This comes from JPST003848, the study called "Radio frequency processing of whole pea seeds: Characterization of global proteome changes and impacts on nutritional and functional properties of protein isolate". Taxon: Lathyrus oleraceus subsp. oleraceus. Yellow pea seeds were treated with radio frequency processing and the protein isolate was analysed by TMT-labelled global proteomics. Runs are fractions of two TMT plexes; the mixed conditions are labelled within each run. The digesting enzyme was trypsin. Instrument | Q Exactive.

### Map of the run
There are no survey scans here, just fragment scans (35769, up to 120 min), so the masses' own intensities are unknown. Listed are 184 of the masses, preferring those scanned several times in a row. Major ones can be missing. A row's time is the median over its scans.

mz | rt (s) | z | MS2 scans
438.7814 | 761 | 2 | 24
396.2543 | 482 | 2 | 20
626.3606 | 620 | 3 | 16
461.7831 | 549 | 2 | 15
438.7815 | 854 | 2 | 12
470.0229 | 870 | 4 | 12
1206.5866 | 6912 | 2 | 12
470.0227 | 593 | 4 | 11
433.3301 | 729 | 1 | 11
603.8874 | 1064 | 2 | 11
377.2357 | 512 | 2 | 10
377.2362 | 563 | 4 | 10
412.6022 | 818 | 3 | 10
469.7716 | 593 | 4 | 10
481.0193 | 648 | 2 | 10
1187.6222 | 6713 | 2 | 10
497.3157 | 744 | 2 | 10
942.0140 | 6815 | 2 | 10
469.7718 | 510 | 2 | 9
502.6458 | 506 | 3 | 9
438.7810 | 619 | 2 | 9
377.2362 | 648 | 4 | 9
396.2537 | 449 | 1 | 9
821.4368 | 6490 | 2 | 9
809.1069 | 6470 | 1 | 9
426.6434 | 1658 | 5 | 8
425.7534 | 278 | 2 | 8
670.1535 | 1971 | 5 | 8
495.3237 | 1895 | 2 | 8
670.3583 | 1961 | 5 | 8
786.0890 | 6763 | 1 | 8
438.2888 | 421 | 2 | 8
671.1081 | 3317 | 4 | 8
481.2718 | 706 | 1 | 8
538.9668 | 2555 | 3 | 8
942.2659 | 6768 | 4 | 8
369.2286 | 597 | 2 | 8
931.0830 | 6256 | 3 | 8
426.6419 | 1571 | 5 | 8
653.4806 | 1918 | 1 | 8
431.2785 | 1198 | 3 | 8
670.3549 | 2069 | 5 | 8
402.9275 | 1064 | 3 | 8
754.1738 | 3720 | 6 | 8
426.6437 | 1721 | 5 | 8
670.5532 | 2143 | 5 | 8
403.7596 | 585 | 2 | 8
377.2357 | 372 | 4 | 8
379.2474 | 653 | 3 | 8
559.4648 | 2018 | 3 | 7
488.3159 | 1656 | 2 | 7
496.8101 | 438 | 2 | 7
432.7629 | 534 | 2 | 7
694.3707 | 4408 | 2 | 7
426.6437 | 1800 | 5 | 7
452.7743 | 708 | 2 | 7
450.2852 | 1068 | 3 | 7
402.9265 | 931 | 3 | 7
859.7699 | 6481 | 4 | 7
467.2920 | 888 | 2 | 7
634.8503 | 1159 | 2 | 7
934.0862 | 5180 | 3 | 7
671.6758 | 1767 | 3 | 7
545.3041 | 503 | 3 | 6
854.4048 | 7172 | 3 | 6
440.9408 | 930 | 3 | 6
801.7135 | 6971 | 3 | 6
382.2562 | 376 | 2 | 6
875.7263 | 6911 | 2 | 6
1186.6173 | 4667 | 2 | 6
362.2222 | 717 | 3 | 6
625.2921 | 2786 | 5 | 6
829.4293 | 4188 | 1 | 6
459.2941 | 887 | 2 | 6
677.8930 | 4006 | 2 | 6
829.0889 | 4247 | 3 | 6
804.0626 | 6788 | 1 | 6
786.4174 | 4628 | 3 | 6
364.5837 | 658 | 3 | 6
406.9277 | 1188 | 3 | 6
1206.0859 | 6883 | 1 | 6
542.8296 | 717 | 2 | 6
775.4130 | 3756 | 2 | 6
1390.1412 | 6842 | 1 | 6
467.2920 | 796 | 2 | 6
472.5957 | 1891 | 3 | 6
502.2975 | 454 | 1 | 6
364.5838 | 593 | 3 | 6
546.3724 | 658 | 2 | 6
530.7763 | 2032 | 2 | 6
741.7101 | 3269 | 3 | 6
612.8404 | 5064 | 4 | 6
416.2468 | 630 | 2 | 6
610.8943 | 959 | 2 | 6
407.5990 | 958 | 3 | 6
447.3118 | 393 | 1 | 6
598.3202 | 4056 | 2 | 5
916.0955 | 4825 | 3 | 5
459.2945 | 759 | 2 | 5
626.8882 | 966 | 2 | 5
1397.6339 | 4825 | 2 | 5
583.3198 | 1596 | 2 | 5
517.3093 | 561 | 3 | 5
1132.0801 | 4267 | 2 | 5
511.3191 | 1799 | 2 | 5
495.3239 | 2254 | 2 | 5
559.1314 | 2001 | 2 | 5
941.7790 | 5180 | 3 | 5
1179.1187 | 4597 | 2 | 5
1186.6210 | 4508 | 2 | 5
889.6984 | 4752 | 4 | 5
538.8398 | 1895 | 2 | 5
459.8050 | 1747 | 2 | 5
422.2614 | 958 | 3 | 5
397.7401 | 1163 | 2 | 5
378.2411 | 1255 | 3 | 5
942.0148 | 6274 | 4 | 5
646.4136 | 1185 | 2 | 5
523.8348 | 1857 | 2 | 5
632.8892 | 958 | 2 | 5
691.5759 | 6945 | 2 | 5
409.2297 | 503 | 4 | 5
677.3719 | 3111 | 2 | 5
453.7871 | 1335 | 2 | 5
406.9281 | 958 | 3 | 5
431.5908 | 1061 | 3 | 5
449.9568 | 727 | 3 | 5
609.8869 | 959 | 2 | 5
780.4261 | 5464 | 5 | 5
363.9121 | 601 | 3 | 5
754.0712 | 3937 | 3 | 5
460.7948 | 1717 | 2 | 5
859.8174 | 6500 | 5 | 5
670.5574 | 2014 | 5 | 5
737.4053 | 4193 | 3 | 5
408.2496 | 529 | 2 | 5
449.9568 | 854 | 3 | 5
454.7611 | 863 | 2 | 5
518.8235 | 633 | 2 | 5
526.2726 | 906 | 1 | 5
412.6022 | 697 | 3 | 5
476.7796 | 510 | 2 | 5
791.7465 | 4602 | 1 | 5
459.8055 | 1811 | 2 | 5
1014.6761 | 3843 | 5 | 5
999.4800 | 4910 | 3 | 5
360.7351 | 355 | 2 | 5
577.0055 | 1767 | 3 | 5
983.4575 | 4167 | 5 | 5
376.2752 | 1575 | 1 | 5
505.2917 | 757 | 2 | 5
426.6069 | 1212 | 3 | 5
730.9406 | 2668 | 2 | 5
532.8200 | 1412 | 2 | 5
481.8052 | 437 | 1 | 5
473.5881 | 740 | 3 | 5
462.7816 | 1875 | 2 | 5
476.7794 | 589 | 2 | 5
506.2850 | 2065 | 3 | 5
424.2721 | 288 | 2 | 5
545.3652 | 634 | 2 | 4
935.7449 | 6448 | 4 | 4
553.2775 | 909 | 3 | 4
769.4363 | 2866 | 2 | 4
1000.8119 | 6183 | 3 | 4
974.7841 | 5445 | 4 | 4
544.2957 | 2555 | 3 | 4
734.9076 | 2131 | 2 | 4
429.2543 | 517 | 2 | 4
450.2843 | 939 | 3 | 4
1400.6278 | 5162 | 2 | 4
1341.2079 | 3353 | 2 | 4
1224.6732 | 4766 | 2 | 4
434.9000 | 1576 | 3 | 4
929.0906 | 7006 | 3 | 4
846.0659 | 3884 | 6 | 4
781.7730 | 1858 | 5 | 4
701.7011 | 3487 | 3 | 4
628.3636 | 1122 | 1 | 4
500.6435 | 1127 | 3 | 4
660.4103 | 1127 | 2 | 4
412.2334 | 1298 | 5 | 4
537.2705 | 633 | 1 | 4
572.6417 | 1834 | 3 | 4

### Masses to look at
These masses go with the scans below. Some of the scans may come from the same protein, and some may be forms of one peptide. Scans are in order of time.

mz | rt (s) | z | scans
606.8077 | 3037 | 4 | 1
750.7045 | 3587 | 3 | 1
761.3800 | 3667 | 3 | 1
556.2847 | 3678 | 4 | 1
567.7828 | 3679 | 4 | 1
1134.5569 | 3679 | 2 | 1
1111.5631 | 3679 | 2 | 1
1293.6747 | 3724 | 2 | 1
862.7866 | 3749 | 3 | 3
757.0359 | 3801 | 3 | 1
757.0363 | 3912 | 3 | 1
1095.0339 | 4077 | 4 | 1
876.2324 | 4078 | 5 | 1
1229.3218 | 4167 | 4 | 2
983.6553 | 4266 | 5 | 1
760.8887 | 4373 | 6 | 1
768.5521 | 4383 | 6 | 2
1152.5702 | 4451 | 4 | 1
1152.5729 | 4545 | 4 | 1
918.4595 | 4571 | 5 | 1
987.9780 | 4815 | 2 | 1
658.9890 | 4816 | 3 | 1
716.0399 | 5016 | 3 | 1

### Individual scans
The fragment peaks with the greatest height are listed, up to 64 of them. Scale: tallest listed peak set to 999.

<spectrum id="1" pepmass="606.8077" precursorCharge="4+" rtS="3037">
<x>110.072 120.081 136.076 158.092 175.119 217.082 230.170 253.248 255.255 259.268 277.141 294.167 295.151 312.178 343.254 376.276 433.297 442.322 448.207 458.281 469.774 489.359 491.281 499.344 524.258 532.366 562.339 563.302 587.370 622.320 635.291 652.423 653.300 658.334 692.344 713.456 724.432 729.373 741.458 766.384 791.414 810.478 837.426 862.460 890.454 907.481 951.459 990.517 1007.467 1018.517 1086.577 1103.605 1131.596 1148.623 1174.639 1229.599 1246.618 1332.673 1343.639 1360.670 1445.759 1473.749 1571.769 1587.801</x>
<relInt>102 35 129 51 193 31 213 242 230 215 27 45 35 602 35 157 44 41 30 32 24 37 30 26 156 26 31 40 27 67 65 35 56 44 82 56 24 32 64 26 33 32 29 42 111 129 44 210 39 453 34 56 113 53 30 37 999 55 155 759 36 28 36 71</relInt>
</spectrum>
Best hit: [+229.1629]-RLNQC[+45.9877]QLDNINALEPDHR
Assignment confidence: probable
Other contenders: none found
Ions assigned: H immonium 110.072; y1-NH3 158.092; y1 175.119; cleaved tag 230.170; y2-H2O 294.167; y2-NH3 295.151; y2 312.178; y4 524.258; y5-H2O 635.291; y5 653.300; b4-NH3 724.432; b4 741.458; y6 766.384; y7 837.426; a5 862.460; b5 890.454; y8 951.459; a6 990.517; b6 1018.517; a7 1103.605; b7 1131.596; b8-NH3 1229.599; b8 1246.618; a9 1332.673; b9-NH3 1343.639; b9 1360.670; a10 1445.759; b10 1473.749; b11 1587.801

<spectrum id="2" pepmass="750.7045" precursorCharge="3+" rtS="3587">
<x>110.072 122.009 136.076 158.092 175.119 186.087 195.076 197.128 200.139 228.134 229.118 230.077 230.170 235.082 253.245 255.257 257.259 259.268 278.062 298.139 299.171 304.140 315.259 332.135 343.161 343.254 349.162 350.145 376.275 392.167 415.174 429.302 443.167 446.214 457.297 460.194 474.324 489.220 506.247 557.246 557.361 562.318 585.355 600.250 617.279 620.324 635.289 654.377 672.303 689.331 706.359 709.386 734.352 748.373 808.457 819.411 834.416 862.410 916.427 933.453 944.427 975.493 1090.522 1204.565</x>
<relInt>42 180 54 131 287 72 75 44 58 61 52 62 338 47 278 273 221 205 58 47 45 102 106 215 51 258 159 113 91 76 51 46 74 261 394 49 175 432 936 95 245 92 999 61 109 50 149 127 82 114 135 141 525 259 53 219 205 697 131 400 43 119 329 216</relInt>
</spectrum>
Best hit: [+229.1629]-LNQC[+45.9877]QLDNINALEPD[-18.0106]HR
Assignment confidence: uncertain
Other contenders: none found
Ions assigned: H immonium 110.072; y1-NH3 158.092; y1 175.119; internal NA 186.087; internal PD[-18.0106] 195.076; internal NI-CO 200.139; internal NI 228.134; internal LD 229.118; internal DN 230.077; cleaved tag 230.170; internal D[-18.0106]H 235.082; internal QC[+45.9877] 278.062; internal INA 299.171; a1 315.259; internal PD[-18.0106]H 332.135; internal LDN 343.161; b1 343.254; y3-NH3 392.167; a2 429.302; b2 457.297; y4-NH3 489.220; y4 506.247; a3 557.361; b3 585.355; y5-H2O 617.279; y5 635.289; a4 706.359; b4 734.352; y6 748.373; y7 819.411; a5 834.416; b5 862.410; y8-NH3 916.427; y8 933.453; b6 975.493; b7 1090.522; b8 1204.565

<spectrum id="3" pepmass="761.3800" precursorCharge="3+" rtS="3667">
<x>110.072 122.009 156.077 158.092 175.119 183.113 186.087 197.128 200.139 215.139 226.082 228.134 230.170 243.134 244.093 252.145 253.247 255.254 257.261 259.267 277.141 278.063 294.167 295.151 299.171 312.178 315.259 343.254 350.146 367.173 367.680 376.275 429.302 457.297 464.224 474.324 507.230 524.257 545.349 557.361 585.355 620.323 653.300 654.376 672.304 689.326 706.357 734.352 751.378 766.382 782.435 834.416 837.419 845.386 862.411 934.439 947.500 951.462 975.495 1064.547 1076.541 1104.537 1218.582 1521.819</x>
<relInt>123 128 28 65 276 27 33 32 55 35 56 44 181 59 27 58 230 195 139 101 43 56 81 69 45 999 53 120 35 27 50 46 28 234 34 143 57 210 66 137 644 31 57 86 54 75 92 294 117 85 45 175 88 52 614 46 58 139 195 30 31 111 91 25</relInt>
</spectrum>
Best hit: no peptide assigned

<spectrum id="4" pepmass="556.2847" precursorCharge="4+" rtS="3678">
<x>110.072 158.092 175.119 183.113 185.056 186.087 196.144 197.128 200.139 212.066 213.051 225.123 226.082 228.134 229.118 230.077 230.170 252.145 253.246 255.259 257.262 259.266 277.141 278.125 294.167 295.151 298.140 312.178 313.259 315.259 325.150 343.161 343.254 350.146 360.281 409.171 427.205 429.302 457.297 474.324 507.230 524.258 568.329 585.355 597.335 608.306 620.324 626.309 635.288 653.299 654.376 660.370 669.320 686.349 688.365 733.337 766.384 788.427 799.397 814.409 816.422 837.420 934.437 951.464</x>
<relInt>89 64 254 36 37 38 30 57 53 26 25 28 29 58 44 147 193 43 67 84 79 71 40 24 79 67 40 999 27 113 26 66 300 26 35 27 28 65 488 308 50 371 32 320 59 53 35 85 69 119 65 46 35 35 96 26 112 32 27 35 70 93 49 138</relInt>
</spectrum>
Against scan 1, this peptide measures about 202.09 Da lighter. The peaks in common include that scan's y1, y2, y4, y5, y6, y7 and y8. Shifted by that mass: that scan's b5 to 688.365 (b4 here), b6 to 816.422 (b5 here).
Best hit: [+229.1629]-LNQCQLDNINALEPDHR
Assignment confidence: probable
Other contenders: none found
Ions assigned: H immonium 110.072; y1-NH3 158.092; y1 175.119; internal NA 186.087; internal NI-CO 200.139; internal NI 228.134; internal LD 229.118; internal DN 230.077; cleaved tag 230.170; y2-H2O 294.167; y2-NH3 295.151; y2 312.178; a1 315.259; internal LDN 343.161; b1 343.254; internal PDH 350.146; y3 427.205; a2 429.302; b2 457.297; y4-NH3 507.230; y4 524.258; b3-NH3 568.329; b3 585.355; y5-H2O 635.288; y5 653.299; a4 660.370; b4 688.365; y6 766.384; a5 788.427; b5-NH3 799.397; b5 816.422; y7 837.420; y8-NH3 934.437; y8 951.464

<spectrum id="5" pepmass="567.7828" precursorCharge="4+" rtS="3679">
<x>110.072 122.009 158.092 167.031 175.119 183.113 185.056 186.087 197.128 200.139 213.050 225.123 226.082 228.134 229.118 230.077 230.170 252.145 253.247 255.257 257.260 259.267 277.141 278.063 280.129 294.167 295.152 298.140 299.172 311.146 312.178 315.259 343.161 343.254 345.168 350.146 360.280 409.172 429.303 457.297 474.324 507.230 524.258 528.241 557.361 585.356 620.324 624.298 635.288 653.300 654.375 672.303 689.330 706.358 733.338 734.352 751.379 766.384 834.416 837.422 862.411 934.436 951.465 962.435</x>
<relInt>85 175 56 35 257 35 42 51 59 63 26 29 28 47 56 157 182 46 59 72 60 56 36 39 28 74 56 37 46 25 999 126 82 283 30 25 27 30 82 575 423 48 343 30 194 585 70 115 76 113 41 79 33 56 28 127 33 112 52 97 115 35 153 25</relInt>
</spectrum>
Compared with scan 4, the neutral mass is about 45.99 Da heavier. Recurring here: scan 4's b3, y1, y2, y4, y5, y6, y7 and y8. Moved by the same mass: that scan's b4 to 734.352, b5 to 862.411.
Best hit: [+229.1629]-LNQC[+45.9877]QLDNINALEPDHR
Assignment confidence: probable
Other contenders: none found
Ions assigned: H immonium 110.072; y1-NH3 158.092; y1 175.119; internal NA 186.087; internal NI-CO 200.139; internal NI 228.134; internal LD 229.118; internal DN 230.077; cleaved tag 230.170; internal QC[+45.9877] 278.063; y2-H2O 294.167; y2-NH3 295.152; internal INA 299.172; y2 312.178; a1 315.259; internal LDN 343.161; b1 343.254; internal PDH 350.146; a2 429.303; b2 457.297; y4-NH3 507.230; y4 524.258; a3 557.361; b3 585.356; y5-H2O 635.288; y5 653.300; a4 706.358; b4 734.352; y6 766.384; a5 834.416; y7 837.422; b5 862.411; y8-NH3 934.436; y8 951.465

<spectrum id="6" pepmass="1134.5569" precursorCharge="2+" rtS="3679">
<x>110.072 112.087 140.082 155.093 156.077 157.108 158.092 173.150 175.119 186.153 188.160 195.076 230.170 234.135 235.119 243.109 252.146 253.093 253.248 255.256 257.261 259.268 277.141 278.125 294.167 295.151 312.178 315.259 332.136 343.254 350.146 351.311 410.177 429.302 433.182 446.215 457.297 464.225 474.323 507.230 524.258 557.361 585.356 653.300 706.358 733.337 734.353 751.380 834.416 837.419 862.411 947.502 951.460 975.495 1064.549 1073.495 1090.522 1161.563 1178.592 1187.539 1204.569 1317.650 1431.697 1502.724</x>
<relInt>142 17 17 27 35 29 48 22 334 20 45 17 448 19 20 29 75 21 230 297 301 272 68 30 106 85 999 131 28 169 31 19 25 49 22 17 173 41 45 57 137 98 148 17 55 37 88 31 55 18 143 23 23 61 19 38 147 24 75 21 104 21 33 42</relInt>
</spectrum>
The same neutral mass as scan 5, at another charge and at about the same time. Recurring here: scan 5's b4, b5, y1, y2, y4, y5, y7 and y8.
Best hit: [+229.1629]-LNQC[+45.9877]QLDNINALEPDHR
Assignment confidence: probable
Other contenders: none found
Ions assigned: H immonium 110.072; R-NH3 immonium 112.087; y1-H2O 157.108; y1-NH3 158.092; y1 175.119; cleaved tag 230.170; internal NQ 243.109; internal DH 253.093; y2-H2O 294.167; y2-NH3 295.151; y2 312.178; a1 315.259; b1 343.254; internal PDH 350.146; y3-NH3 410.177; a2 429.302; b2 457.297; y4-NH3 507.230; y4 524.258; a3 557.361; b3 585.356; y5 653.300; a4 706.358; b4 734.353; a5 834.416; y7 837.419; b5 862.411; a6 947.502; y8 951.460; b6 975.495; y9 1064.549; b7-NH3 1073.495; b7 1090.522; y10-NH3 1161.563; y10 1178.592; b8-NH3 1187.539; b8 1204.569; b9 1317.650; b10 1431.697; b11 1502.724

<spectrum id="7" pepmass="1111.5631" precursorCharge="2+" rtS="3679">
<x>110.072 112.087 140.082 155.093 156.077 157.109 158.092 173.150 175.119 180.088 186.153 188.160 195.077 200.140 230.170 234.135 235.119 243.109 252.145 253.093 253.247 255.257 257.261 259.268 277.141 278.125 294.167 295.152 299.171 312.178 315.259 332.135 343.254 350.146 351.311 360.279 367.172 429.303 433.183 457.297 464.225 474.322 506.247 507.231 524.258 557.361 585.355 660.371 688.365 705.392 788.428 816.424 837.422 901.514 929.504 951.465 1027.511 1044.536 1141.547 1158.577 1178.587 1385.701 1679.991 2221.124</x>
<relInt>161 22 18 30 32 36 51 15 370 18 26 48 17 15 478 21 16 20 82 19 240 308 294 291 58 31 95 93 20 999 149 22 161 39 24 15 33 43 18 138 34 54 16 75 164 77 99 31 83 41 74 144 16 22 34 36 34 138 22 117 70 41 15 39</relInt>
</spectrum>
The same neutral mass as scan 4, in a different charge state and at about the same time. The peaks in common include scan 4's b3, b4, b5, y1, y2, y4, y7 and y8.
Best hit: [+229.1629]-LNQCQLDNINALEPDHR
Assignment confidence: probable
Other contenders: none found
Ions assigned: H immonium 110.072; R-NH3 immonium 112.087; y1-H2O 157.109; y1-NH3 158.092; y1 175.119; cleaved tag 230.170; internal NQ 243.109; internal DH 253.093; y2-H2O 294.167; y2-NH3 295.152; internal INA 299.171; y2 312.178; a1 315.259; b1 343.254; internal PDH 350.146; a2 429.303; b2 457.297; y4-H2O 506.247; y4-NH3 507.231; y4 524.258; a3 557.361; b3 585.355; a4 660.371; b4 688.365; a5 788.428; b5 816.424; y7 837.422; a6 901.514; b6 929.504; y8 951.465; b7-NH3 1027.511; b7 1044.536; b8-NH3 1141.547; b8 1158.577; y10 1178.587; b10 1385.701

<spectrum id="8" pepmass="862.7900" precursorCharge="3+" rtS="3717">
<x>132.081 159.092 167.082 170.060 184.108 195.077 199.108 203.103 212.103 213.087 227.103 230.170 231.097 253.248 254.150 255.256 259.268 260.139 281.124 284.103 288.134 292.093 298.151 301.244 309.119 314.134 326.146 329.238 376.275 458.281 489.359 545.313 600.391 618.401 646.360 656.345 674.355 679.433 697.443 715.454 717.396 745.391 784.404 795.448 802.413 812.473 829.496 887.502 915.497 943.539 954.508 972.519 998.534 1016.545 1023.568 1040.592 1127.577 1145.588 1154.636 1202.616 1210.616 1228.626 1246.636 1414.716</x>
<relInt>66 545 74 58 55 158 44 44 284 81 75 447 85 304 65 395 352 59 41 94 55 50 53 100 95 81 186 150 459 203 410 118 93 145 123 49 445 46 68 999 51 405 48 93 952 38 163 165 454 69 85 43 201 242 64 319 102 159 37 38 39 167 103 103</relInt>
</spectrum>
Best hit: [TMT6plex]-VESEAGLTETWNPNNPELK[TMT6plex]
Assignment confidence: secure
Other contenders: none found
Ions assigned: W immonium 159.092; internal NP-CO 184.108; internal PE-CO 199.108; internal TE-CO 203.103; internal NP 212.103; internal TE-H2O 213.087; internal PE 227.103; cleaved tag 230.170; internal TE 231.097; internal TW-CO 260.139; internal TW 288.134; a1 301.244; internal NPN 326.146; b1 329.238; y1 376.275; b2 458.281; y2 489.359; b3 545.313; y3-H2O 600.391; y3 618.401; a4 646.360; b4-H2O 656.345; b4 674.355; y4-H2O 697.443; y4 715.454; a5 717.396; b5 745.391; b6-H2O 784.404; b6 802.413; y5-NH3 812.473; y5 829.496; a7 887.502; b7 915.497; y6 943.539; b8-H2O 998.534; b8 1016.545; y7-NH3 1023.568; y7 1040.592; b9-H2O 1127.577; b9 1145.588; y8 1154.636; b10-H2O 1228.626; b10 1246.636; b11-H2O 1414.716

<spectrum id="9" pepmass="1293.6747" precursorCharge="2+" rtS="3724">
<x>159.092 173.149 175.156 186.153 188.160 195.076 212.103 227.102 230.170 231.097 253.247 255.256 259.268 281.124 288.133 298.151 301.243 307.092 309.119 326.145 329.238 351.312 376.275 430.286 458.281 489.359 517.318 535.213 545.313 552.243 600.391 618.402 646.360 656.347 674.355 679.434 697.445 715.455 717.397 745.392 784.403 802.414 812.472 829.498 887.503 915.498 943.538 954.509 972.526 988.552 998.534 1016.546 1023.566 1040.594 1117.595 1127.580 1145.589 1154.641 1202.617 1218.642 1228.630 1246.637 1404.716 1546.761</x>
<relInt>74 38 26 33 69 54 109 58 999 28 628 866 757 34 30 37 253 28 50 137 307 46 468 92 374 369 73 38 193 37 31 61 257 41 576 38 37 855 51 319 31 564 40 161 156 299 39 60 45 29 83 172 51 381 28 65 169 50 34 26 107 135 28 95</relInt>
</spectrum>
The same neutral mass as scan 8, at another charge and at about the same time. The peaks in common include scan 8's y1, y2, y3, y4, y5, y6, y7 and y8.
Best hit: [TMT6plex]-VESEAGLTETWNPNNPELK[TMT6plex]
Assignment confidence: secure
Other contenders: none found
Ions assigned: W immonium 159.092; internal NP 212.103; internal PE 227.102; cleaved tag 230.170; internal TE 231.097; internal TW 288.133; a1 301.243; internal NPN 326.145; b1 329.238; y1 376.275; a2 430.286; b2 458.281; y2 489.359; a3 517.318; b3 545.313; internal PNNPE 552.243; y3-H2O 600.391; y3 618.402; a4 646.360; b4-H2O 656.347; b4 674.355; y4-H2O 697.445; y4 715.455; a5 717.397; b5 745.392; b6-H2O 784.403; b6 802.414; y5-NH3 812.472; y5 829.498; a7 887.503; b7 915.498; y6 943.538; a8 988.552; b8-H2O 998.534; b8 1016.546; y7-NH3 1023.566; y7 1040.594; a9 1117.595; b9-H2O 1127.580; b9 1145.589; y8 1154.641; a10 1218.642; b10-H2O 1228.630; b10 1246.637; b12 1546.761

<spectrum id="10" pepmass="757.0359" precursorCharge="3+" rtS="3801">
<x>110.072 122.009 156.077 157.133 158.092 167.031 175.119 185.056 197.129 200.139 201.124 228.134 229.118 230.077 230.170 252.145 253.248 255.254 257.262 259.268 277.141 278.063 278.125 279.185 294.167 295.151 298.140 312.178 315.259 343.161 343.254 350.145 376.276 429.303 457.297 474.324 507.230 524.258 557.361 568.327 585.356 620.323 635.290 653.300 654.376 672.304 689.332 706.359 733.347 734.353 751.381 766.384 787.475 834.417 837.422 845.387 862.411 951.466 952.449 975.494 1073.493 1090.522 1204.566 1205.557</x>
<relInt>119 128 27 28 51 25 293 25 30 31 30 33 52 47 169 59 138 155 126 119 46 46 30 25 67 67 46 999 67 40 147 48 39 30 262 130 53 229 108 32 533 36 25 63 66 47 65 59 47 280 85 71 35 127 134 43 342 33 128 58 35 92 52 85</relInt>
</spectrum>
Against scan 5, the neutral mass is about 0.98 Da heavier. Shared peaks include that scan's b4, b5, y1, y2, y4, y5, y6 and y7. Shifted by that mass: scan 5's y8 to 952.449.
Best hit: [+229.1629]-LNQC[+45.9877]QLDNIN[+0.9840]ALEPDHR
Assignment confidence: probable
Other contenders: [+229.1629]-LNQC[+45.9877]QLDN[+0.9840]INALEPDHR (outside chance)
Localization is not certain.
Ions assigned under the best match: H immonium 110.072; y1-NH3 158.092; y1 175.119; internal NI-CO 200.139; internal LD-CO 201.124; internal NI 228.134; internal LD 229.118; internal DN 230.077; cleaved tag 230.170; internal QC[+45.9877] 278.063; y2-H2O 294.167; y2-NH3 295.151; y2 312.178; a1 315.259; internal LDN 343.161; b1 343.254; internal PDH 350.145; a2 429.303; b2 457.297; y4-NH3 507.230; y4 524.258; a3 557.361; b3-NH3 568.327; b3 585.356; y5-H2O 635.290; y5 653.300; a4 706.359; b4 734.353; y6 766.384; a5 834.417; y7 837.422; b5-NH3 845.387; b5 862.411; y8 952.449; b6 975.494; b7-NH3 1073.493; b7 1090.522; b8 1204.566

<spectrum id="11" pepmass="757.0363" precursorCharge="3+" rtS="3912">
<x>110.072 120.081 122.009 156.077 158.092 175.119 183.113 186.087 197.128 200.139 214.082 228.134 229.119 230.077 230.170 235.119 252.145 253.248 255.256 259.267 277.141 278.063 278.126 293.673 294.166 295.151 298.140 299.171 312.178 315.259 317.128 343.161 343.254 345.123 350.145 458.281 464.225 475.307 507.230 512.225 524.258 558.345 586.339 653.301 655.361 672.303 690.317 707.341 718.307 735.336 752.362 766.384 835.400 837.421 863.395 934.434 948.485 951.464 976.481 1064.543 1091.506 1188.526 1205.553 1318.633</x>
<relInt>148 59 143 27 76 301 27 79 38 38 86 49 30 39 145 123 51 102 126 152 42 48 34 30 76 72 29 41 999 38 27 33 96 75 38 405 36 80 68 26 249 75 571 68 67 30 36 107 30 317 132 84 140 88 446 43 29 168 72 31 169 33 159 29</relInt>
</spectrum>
The same precursor as scan 10, but 2 min later. A modification may sit on another residue here, which would move the fragments between the two sites. The peaks in common include that scan's b1, y1, y2, y4, y5, y6 and y7.
Best hit: [+229.1629]-LN[+0.9840]QC[+45.9877]QLDNINALEPDHR
Assignment confidence: probable
Other contenders: none found
Ions assigned: H immonium 110.072; y1-NH3 158.092; y1 175.119; internal NA 186.087; internal NI-CO 200.139; internal NI 228.134; internal LD 229.119; internal DN 230.077; cleaved tag 230.170; internal QC[+45.9877] 278.063; y2-H2O 294.166; y2-NH3 295.151; internal INA 299.171; y2 312.178; a1 315.259; internal LDN 343.161; b1 343.254; internal PDH 350.145; b2 458.281; y4-NH3 507.230; y4 524.258; a3 558.345; b3 586.339; y5 653.301; a4 707.341; b4-NH3 718.307; b4 735.336; y6 766.384; a5 835.400; y7 837.421; b5 863.395; y8-NH3 934.434; a6 948.485; y8 951.464; b6 976.481; y9 1064.543; b7 1091.506; b8-NH3 1188.526; b8 1205.553; b9 1318.633

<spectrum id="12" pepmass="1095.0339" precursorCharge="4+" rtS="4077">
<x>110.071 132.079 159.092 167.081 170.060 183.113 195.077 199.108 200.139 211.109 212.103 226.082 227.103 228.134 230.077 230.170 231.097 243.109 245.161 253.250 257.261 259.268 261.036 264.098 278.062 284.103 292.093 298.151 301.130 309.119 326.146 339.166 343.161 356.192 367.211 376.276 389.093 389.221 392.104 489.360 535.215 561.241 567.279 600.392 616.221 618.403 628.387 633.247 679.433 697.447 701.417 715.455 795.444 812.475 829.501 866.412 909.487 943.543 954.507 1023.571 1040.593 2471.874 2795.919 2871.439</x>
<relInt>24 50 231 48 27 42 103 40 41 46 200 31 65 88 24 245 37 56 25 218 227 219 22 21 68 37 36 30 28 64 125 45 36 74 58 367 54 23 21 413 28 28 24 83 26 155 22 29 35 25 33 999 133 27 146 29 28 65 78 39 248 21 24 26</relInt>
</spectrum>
Compared with scan 8, the neutral mass is about 1790.76 Da heavier. The peaks in common include scan 8's y1, y2, y3, y4, y5, y6 and y7.
Best hit: LNQC[+45.9877]QLDNINALEPDHRVESEAGLTETWNPNNPELK[+229.1629]
Assignment confidence: probable
Other contenders: none found
Ions assigned: H immonium 110.071; W immonium 159.092; internal EP-CO 199.108; a2 200.139; b2-NH3 211.109; internal NP 212.103; internal EP 227.103; b2 228.134; internal DN 230.077; cleaved tag 230.170; internal TE 231.097; internal NQ 243.109; internal QC[+45.9877] 278.062; internal WN 301.130; internal NPN 326.146; b3-NH3 339.166; internal LDN 343.161; b3 356.192; y1 376.276; internal NQC[+45.9877] 392.104; y2 489.360; y3-H2O 600.392; b5-NH3 616.221; y3 618.403; b5 633.247; y4-H2O 697.447; y4 715.455; y5-NH3 812.475; y5 829.501; y6 943.543; y7-NH3 1023.571; y7 1040.593

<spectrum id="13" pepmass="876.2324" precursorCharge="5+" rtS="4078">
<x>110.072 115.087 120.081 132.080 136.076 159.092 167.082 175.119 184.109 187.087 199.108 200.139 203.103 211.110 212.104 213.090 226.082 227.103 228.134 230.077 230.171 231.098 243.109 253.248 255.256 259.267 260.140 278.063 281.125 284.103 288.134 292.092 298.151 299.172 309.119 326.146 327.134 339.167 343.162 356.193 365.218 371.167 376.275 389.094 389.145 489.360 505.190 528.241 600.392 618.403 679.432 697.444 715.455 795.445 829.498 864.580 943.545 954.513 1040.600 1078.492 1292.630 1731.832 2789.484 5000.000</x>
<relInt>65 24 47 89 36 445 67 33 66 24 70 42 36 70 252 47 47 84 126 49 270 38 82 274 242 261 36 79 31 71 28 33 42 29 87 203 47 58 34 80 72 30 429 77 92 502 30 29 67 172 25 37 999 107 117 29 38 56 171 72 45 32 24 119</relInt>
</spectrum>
Same neutral mass as scan 12, at another charge and at about the same time. The peaks in common include that scan's b3, y1, y2, y3, y4, y5, y6 and y7.
Best hit: LNQC[+45.9877]QLDNINALEPDHRVESEAGLTETWNPNNPELK[+229.1629]
Assignment confidence: probable
Other contenders: none found
Ions assigned: H immonium 110.072; W immonium 159.092; internal NP-CO 184.109; internal EP-CO 199.108; a2 200.139; internal TE-CO 203.103; b2-NH3 211.110; internal NP 212.104; internal EP 227.103; b2 228.134; internal DN 230.077; cleaved tag 230.171; internal TE 231.098; internal NQ 243.109; internal TW-CO 260.140; internal QC[+45.9877] 278.063; internal TW 288.134; internal INA 299.172; internal NPN 326.146; b3-NH3 339.167; internal LDN 343.162; b3 356.193; y1 376.275; y2 489.360; b4 505.190; y3-H2O 600.392; y3 618.403; y4-H2O 697.444; y4 715.455; y5 829.498; y6 943.545; y7 1040.600

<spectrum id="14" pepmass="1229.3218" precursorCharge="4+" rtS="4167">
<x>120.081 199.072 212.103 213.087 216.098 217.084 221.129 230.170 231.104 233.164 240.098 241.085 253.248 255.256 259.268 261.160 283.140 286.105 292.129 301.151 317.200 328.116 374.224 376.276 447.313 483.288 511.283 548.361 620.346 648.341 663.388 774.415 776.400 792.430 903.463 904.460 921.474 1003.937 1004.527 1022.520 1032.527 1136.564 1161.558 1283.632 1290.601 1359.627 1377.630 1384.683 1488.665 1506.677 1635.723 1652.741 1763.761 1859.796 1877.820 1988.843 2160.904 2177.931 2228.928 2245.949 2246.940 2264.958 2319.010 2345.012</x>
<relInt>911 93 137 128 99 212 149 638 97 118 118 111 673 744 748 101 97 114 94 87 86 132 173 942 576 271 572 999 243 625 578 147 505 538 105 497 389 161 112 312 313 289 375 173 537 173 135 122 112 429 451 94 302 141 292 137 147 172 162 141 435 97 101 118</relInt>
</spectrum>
Best hit: [TMT6plex]-SGHHQQQEESEEQNEGNSVLSGFSSEFLAQTFNTEEDTAK[TMT6plex]
Assignment confidence: secure
Other contenders: none found
Ions assigned: F immonium 120.081; internal NT 216.098; cleaved tag 230.170; internal FL-CO 233.164; internal FL 261.160; internal NSV-H2O 283.140; internal SGF 292.129; internal NSV 301.151; b1 317.200; b2 374.224; y1 376.276; y2 447.313; a3 483.288; b3 511.283; y3 548.361; a4 620.346; b4 648.341; y4 663.388; y5-H2O 774.415; b5 776.400; y5 792.430; y6-H2O 903.463; b6 904.460; y6 921.474; b15^2+ 1003.937; a7 1004.527; y7 1022.520; b7 1032.527; y8 1136.564; b8 1161.558; y9 1283.632; b9 1290.601; b10-H2O 1359.627; b10 1377.630; y10 1384.683; b11-H2O 1488.665; b11 1506.677; b12 1635.723; b14-H2O 1859.796; b14 1877.820; b15-H2O 1988.843; b17-NH3 2160.904; b17 2177.931; b18-H2O 2246.940; b18 2264.958

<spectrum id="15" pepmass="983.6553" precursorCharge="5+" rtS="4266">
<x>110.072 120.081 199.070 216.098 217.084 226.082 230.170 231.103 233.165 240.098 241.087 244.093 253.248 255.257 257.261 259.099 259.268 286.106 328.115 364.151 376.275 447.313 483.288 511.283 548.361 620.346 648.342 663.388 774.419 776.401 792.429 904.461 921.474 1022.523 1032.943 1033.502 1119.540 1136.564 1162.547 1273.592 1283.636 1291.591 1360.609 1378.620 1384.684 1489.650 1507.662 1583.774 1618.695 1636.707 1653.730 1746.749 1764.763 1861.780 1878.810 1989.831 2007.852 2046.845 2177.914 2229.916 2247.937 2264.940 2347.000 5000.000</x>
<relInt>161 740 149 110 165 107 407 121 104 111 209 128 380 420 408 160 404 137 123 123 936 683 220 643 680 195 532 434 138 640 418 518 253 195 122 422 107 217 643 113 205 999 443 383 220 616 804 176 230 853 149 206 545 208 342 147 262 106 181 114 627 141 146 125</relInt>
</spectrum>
Same neutral mass as scan 14, at another charge, but 2 min later. Recurring here: that scan's y3, y4, y5, y6, y7, y8, y9 and y10.
Best hit: [TMT6plex]-SGHHQQQEESEEQNEGNSVLSGFSSEFLAQTFNTEEDTAK[TMT6plex]
Assignment confidence: probable
Other contenders: none found
Ions assigned: H immonium 110.072; F immonium 120.081; internal ES-H2O 199.070; internal NT 216.098; internal ES 217.084; internal NE-H2O 226.082; cleaved tag 230.170; internal NE 244.093; internal SEF 364.151; y1 376.275; y2 447.313; a3 483.288; b3 511.283; y3 548.361; a4 620.346; b4 648.342; y4 663.388; y5-H2O 774.419; b5 776.401; y5 792.429; b6 904.461; y6 921.474; y7 1022.523; y8-NH3 1119.540; y8 1136.564; y9 1283.636; b10-NH3 1360.609; y10 1384.684; b11-NH3 1489.650; y12 1583.774; b12-NH3 1618.695; b13-NH3 1746.749; b15-NH3 1989.831; b16-NH3 2046.845; b17 2177.914; b18-NH3 2247.937; b19-NH3 2347.000

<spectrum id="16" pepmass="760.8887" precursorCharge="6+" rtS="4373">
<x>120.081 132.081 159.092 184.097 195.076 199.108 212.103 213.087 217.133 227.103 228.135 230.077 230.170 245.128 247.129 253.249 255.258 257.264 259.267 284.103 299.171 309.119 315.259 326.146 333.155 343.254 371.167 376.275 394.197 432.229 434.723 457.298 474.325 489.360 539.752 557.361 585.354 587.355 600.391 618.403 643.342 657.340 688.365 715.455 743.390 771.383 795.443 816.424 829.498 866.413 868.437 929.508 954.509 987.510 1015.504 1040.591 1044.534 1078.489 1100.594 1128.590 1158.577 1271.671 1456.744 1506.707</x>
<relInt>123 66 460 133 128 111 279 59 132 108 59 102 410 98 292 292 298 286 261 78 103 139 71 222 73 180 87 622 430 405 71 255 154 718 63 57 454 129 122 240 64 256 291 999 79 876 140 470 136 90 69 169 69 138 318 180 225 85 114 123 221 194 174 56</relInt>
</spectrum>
Against scan 13, this peptide measures about 183.16 Da heavier. Shared peaks include that scan's y1, y2, y3, y4, y5 and y7. Moved by the same mass: that scan's b4 to 688.365.
Best hit: [+229.1629]-LNQCQLDNINALEPDHRVESEAGLTETWNPNNPELK[+229.1629]
Assignment confidence: probable
Other contenders: none found
Ions assigned: W immonium 159.092; internal EP-CO 199.108; internal NP 212.103; internal PD 213.087; internal EP 227.103; internal NI 228.135; internal DN 230.077; cleaved tag 230.170; internal INA 299.171; a1 315.259; internal NPN 326.146; b1 343.254; y1 376.275; b2 457.298; y2 489.360; a3 557.361; b3 585.354; y3-H2O 600.391; y3 618.403; b4 688.365; y4 715.455; b5 816.424; y5 829.498; b6 929.508; b16-H2O^2+ 1015.504; y7 1040.591; b7 1044.534; b8 1158.577; b9 1271.671; b11 1456.744

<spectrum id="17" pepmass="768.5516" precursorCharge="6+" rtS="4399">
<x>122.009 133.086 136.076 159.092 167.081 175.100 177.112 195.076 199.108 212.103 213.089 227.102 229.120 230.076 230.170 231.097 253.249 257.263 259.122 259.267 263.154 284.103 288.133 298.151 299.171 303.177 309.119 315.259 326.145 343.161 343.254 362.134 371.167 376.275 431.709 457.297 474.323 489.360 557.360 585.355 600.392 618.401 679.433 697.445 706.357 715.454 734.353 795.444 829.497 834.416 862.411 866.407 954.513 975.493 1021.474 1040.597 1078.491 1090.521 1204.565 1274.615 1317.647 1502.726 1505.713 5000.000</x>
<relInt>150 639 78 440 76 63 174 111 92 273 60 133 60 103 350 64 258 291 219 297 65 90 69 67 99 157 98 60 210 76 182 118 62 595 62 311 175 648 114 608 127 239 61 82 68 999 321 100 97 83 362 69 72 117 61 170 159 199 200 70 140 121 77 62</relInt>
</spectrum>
Relative to scan 13, this peptide measures about 229.14 Da heavier. The peaks in common include that scan's y1, y2, y3, y4, y5 and y7.
Best hit: [+229.1629]-LNQC[+45.9877]QLDNINALEPDHRVESEAGLTETWNPNNPELK[+229.1629]
Assignment confidence: probable
Other contenders: none found
Ions assigned: W immonium 159.092; internal EP-CO 199.108; internal NP 212.103; internal PD 213.089; internal EP 227.102; internal LD 229.120; internal DN 230.076; cleaved tag 230.170; internal TE 231.097; internal TW 288.133; internal INA 299.171; a1 315.259; internal NPN 326.145; internal LDN 343.161; b1 343.254; y1 376.275; b2 457.297; y2 489.360; a3 557.360; b3 585.355; y3-H2O 600.392; y3 618.401; y4-H2O 697.445; a4 706.357; y4 715.454; b4 734.353; y5 829.497; a5 834.416; b5 862.411; b6 975.493; y7 1040.597; b7 1090.521; b8 1204.565; b20-NH3^2+ 1274.615; b9 1317.647; b11 1502.726

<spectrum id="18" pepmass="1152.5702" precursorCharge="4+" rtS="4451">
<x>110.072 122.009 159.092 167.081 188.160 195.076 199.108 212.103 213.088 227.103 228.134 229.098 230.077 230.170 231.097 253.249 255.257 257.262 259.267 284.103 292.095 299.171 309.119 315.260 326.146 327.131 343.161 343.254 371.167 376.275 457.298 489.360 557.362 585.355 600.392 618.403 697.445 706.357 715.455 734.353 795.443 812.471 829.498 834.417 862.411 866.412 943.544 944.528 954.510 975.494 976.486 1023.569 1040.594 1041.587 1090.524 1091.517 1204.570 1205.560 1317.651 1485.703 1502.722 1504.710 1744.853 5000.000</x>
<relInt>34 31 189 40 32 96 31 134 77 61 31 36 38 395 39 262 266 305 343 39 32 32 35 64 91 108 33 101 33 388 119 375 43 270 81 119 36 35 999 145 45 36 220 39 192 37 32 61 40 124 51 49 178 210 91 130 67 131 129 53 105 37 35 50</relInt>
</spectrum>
Best hit: [+229.1629]-LNQC[+45.9877]QLDNINALEPDHRVESEAGLTETWNPN[+0.9840]NPELK[+229.1629]
Assignment confidence: outside chance
Other contenders: [+229.1629]-LNQC[+45.9877]QLDNINALEPDHRVESEAGLTETWN[+0.9840]PNNPELK[+229.1629] (outside chance); [+229.1629]-LNQC[+45.9877]QLDNINALEPDHRVESEAGLTETWNPNNPELK[+229.1629] via the M+1 peak (outside chance); [+229.1629]-LNQC[+45.9877]QLDNINALEPDHR[+0.9840]VESEAGLTETWNPNNPELK[+229.1629] (outside chance)
Ions assigned under the best match: H immonium 110.072; W immonium 159.092; internal EP-CO 199.108; internal NP 212.103; internal PD 213.088; internal EP 227.103; internal NI 228.134; internal DN 230.077; cleaved tag 230.170; internal TE 231.097; internal INA 299.171; a1 315.260; internal NPN[+0.9840] 327.131; internal LDN 343.161; b1 343.254; y1 376.275; b2 457.298; y2 489.360; a3 557.362; b3 585.355; y3-H2O 600.392; y3 618.403; y4-H2O 697.445; a4 706.357; y4 715.455; b4 734.353; y5-NH3 812.471; y5 829.498; a5 834.417; b5 862.411; y6 944.528; b6 975.494; y7-H2O 1023.569; y7 1041.587; b7 1090.524; b8 1204.570; b9 1317.651; b11-NH3 1485.703; b11 1502.722; b13 1744.853

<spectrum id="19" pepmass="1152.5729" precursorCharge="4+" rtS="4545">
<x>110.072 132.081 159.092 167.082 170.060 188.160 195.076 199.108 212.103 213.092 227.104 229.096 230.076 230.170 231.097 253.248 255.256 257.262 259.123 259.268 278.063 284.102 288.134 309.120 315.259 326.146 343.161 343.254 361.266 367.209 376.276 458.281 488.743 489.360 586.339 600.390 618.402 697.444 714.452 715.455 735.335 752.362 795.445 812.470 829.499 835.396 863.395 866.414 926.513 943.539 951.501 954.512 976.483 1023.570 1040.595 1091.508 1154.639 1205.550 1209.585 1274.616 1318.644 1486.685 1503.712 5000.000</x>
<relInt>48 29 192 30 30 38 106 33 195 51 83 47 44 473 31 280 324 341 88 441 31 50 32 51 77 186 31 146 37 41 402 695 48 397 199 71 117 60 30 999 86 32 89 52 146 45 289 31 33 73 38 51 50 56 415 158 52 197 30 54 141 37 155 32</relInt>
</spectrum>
Compared with scan 17, this peptide measures about 1.00 Da heavier. Shared peaks include that scan's b1, y1, y2, y3, y4, y5 and y7. Moved by the same mass: that scan's b2 to 458.281, b3 to 586.339, b4 to 735.335, b5 to 863.395, b6 to 976.483.
Best hit: [+229.1629]-LN[+0.9840]QC[+45.9877]QLDNINALEPDHRVESEAGLTETWNPNNPELK[+229.1629]
Assignment confidence: probable
Other contenders: none found
Ions assigned: H immonium 110.072; W immonium 159.092; internal EP-CO 199.108; internal NP 212.103; internal EP 227.104; internal NN 229.096; internal DN 230.076; cleaved tag 230.170; internal TE 231.097; internal QC[+45.9877] 278.063; internal TW 288.134; a1 315.259; internal NPN 326.146; internal LDN 343.161; b1 343.254; y1 376.276; b2 458.281; y2 489.360; b3 586.339; y3-H2O 600.390; y3 618.402; y4-H2O 697.444; y4 715.455; b4 735.335; y5-NH3 812.470; y5 829.499; a5 835.396; b5 863.395; y6-NH3 926.513; y6 943.539; b6 976.483; y7-NH3 1023.570; y7 1040.595; b7 1091.508; y8 1154.639; b8 1205.550; b20-H2O^2+ 1274.616; b9 1318.644; b11-NH3 1486.685; b11 1503.712

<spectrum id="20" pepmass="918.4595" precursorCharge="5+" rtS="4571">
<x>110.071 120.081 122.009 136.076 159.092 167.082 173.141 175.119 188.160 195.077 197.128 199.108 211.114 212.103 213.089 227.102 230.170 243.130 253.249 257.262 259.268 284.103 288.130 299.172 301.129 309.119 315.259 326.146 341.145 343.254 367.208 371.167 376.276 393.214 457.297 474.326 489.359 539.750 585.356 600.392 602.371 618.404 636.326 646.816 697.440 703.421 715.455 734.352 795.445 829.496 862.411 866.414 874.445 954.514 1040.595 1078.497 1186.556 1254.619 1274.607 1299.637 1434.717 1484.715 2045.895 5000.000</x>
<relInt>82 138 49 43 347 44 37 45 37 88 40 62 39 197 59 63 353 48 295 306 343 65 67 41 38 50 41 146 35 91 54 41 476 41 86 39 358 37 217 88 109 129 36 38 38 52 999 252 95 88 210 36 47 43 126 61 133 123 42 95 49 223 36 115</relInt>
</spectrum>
Best hit: [+229.1629]-LNQC[+45.9877]QLD[-18.0106]NINALEPDHRVESEAGLTETWNPNNPELK[+229.1629]
Assignment confidence: uncertain
Other contenders: none found
Ions assigned: H immonium 110.071; W immonium 159.092; internal EP-CO 199.108; internal NP 212.103; internal PD 213.089; internal EP 227.102; cleaved tag 230.170; internal INA 299.172; internal WN 301.129; a1 315.259; internal NPN 326.146; internal NPE 341.145; b1 343.254; y1 376.276; b2 457.297; y2 489.359; b3 585.356; y3-H2O 600.392; y3 618.404; y4-H2O 697.440; y4 715.455; b4 734.352; y5 829.496; b5 862.411; y7 1040.595; b8 1186.556; b9 1299.637; b11 1484.715

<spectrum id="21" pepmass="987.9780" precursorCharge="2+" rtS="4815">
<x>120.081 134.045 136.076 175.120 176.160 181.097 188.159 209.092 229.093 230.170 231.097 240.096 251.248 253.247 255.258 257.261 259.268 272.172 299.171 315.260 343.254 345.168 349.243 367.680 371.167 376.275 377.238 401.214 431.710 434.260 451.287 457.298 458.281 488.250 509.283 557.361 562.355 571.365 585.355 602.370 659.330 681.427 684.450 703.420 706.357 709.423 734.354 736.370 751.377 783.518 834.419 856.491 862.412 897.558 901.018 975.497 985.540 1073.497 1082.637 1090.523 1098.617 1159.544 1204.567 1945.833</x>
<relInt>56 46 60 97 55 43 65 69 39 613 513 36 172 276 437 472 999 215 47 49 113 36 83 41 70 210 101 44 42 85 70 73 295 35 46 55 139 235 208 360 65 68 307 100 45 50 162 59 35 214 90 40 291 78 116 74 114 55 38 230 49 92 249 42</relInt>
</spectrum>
Against scan 6, the neutral mass is about 293.16 Da lighter. Shared peaks include that scan's b1, b2, b3, b4, b5, b6, b7 and b8. Shifted by that mass: scan 6's y4 to 231.097 (y2 here).
Best hit: [+229.1629]-LNQC[+45.9877]QLDNINALEPD
Assignment confidence: probable
Other contenders: none found
Ions assigned: y1 134.045; cleaved tag 230.170; y2 231.097; internal INA 299.171; a1 315.260; b1 343.254; b2 457.298; a3 557.361; b3 585.355; a4 706.357; b4 734.354; a5 834.419; b5 862.412; b6 975.497; b7-NH3 1073.497; b7 1090.523; b8 1204.567

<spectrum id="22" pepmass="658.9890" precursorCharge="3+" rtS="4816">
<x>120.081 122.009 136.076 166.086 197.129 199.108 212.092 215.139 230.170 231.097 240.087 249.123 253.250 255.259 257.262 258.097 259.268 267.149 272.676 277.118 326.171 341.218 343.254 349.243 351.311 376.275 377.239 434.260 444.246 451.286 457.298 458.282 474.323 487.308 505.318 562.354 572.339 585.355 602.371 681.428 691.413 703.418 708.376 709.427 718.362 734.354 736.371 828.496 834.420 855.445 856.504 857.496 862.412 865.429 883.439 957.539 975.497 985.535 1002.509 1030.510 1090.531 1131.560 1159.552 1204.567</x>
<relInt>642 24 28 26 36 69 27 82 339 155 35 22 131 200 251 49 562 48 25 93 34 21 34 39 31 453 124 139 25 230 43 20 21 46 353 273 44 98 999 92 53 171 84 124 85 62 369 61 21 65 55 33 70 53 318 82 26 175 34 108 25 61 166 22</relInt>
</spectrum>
Same neutral mass as scan 21, in a different charge state and at about the same time. Shared peaks include scan 21's b2, b3, b4, b5, b6, b7, b8 and y2.
Best hit: [+229.1629]-LNQC[+45.9877]QLDNINALEPD
Assignment confidence: probable
Other contenders: none found
Ions assigned: cleaved tag 230.170; y2 231.097; b1 343.254; b2 457.298; b3 585.355; b4 734.354; a5 834.420; b5 862.412; b6 975.497; b7 1090.531; b8 1204.567

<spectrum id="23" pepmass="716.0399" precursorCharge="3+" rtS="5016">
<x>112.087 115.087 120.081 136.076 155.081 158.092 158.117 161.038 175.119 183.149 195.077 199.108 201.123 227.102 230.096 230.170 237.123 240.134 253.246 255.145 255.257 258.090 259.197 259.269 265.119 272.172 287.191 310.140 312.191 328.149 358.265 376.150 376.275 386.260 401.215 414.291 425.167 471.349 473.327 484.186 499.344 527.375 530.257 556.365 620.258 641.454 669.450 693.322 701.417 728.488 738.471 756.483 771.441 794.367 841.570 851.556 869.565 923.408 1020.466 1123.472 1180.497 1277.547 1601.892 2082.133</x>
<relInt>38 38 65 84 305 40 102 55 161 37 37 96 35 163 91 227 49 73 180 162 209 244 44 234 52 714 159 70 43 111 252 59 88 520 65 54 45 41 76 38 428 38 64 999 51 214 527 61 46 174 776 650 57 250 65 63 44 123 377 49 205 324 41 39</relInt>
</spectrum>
Best hit: [+229.1629]-GVLGLSLPGCPETYEEPR
Assignment confidence: probable
Other contenders: none found
Ions assigned: R-NH3 immonium 112.087; Y immonium 136.076; internal PG 155.081; y1-NH3 158.092; internal GC 161.038; y1 175.119; internal PE-CO 199.108; internal LS 201.123; internal PE 227.102; cleaved tag 230.170; internal TY-CO 237.123; y2-NH3 255.145; internal PGC 258.090; a1 259.197; internal TY 265.119; y2 272.172; b1 287.191; internal PET-H2O 310.140; internal PET 328.149; a2 358.265; b2 386.260; y3 401.215; a3 471.349; internal PGCPE 484.186; b3 499.344; y4 530.257; b4 556.365; internal PETYE 620.258; a5 641.454; b5 669.450; y5 693.322; a6 728.488; b6-H2O 738.471; b6 756.483; y6 794.367; a7 841.570; b7-H2O 851.556; b7 869.565; y7 923.408; y8 1020.466; y9 1123.472; y10 1180.497; y11 1277.547

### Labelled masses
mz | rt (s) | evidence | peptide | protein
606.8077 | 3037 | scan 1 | [+229.1629]-RLNQC[+45.9877]QLDNINALEPDHR | a variant or close relative of LEGJ
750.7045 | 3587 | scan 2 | [+229.1629]-LNQC[+45.9877]QLDNINALEPD[-18.0106]HR (only a guess) | a variant or close relative of LEGJ, if the peptide is right
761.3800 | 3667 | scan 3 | unknown | -
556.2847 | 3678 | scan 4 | [+229.1629]-LNQCQLDNINALEPDHR | a variant or close relative of LEGJ
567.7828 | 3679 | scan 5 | [+229.1629]-LNQC[+45.9877]QLDNINALEPDHR | a variant or close relative of LEGJ
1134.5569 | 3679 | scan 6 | [+229.1629]-LNQC[+45.9877]QLDNINALEPDHR | a variant or close relative of LEGJ
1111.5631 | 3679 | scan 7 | [+229.1629]-LNQCQLDNINALEPDHR | a variant or close relative of LEGJ
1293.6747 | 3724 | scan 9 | [TMT6plex]-VESEAGLTETWNPNNPELK[TMT6plex] | a variant or close relative of LEGJ
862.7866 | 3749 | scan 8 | [TMT6plex]-VESEAGLTETWNPNNPELK[TMT6plex] | a variant or close relative of LEGJ
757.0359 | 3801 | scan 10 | [+229.1629]-LNQC[+45.9877]QLDNIN[+0.9840]ALEPDHR (site uncertain) | a variant or close relative of LEGJ
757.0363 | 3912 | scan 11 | [+229.1629]-LN[+0.9840]QC[+45.9877]QLDNINALEPDHR | a variant or close relative of LEGJ
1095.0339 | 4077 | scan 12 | LNQC[+45.9877]QLDNINALEPDHRVESEAGLTETWNPNNPELK[+229.1629] | a variant or close relative of LEGJ
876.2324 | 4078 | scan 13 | LNQC[+45.9877]QLDNINALEPDHRVESEAGLTETWNPNNPELK[+229.1629] | a variant or close relative of LEGJ
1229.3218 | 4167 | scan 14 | [TMT6plex]-SGHHQQQEESEEQNEGNSVLSGFSSEFLAQTFNTEEDTAK[TMT6plex] | a variant or close relative of LEGJ
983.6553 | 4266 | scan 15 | [TMT6plex]-SGHHQQQEESEEQNEGNSVLSGFSSEFLAQTFNTEEDTAK[TMT6plex] | a variant or close relative of LEGJ
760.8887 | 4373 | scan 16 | [+229.1629]-LNQCQLDNINALEPDHRVESEAGLTETWNPNNPELK[+229.1629] | a variant or close relative of LEGJ
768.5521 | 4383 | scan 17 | [+229.1629]-LNQC[+45.9877]QLDNINALEPDHRVESEAGLTETWNPNNPELK[+229.1629] | a variant or close relative of LEGJ
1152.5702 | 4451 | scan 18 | [+229.1629]-LNQC[+45.9877]QLDNINALEPDHRVESEAGLTETWNPN[+0.9840]NPELK[+229.1629] (only a guess) | a variant or close relative of LEGJ, if the peptide is right
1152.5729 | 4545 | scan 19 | [+229.1629]-LN[+0.9840]QC[+45.9877]QLDNINALEPDHRVESEAGLTETWNPNNPELK[+229.1629] | a variant or close relative of LEGJ
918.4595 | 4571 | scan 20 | [+229.1629]-LNQC[+45.9877]QLD[-18.0106]NINALEPDHRVESEAGLTETWNPNNPELK[+229.1629] (only a guess) | a variant or close relative of LEGJ, if the peptide is right
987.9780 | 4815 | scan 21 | [+229.1629]-LNQC[+45.9877]QLDNINALEPD | a variant or close relative of LEGJ
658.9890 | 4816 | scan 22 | [+229.1629]-LNQC[+45.9877]QLDNINALEPD | a variant or close relative of LEGJ
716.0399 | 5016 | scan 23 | [+229.1629]-GVLGLSLPGCPETYEEPR | a variant or close relative of LEGJ

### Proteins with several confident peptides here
- Scans 1, 4, 5, 6, 7, 8, 9, 10, 11, 12, 13, 14, 15, 16, 17, 19, 21, 22 and 23: 7 peptides of Legumin J (LEGJ, P05692) or of its close relatives. Scans 2, 18 and 20 may belong here too.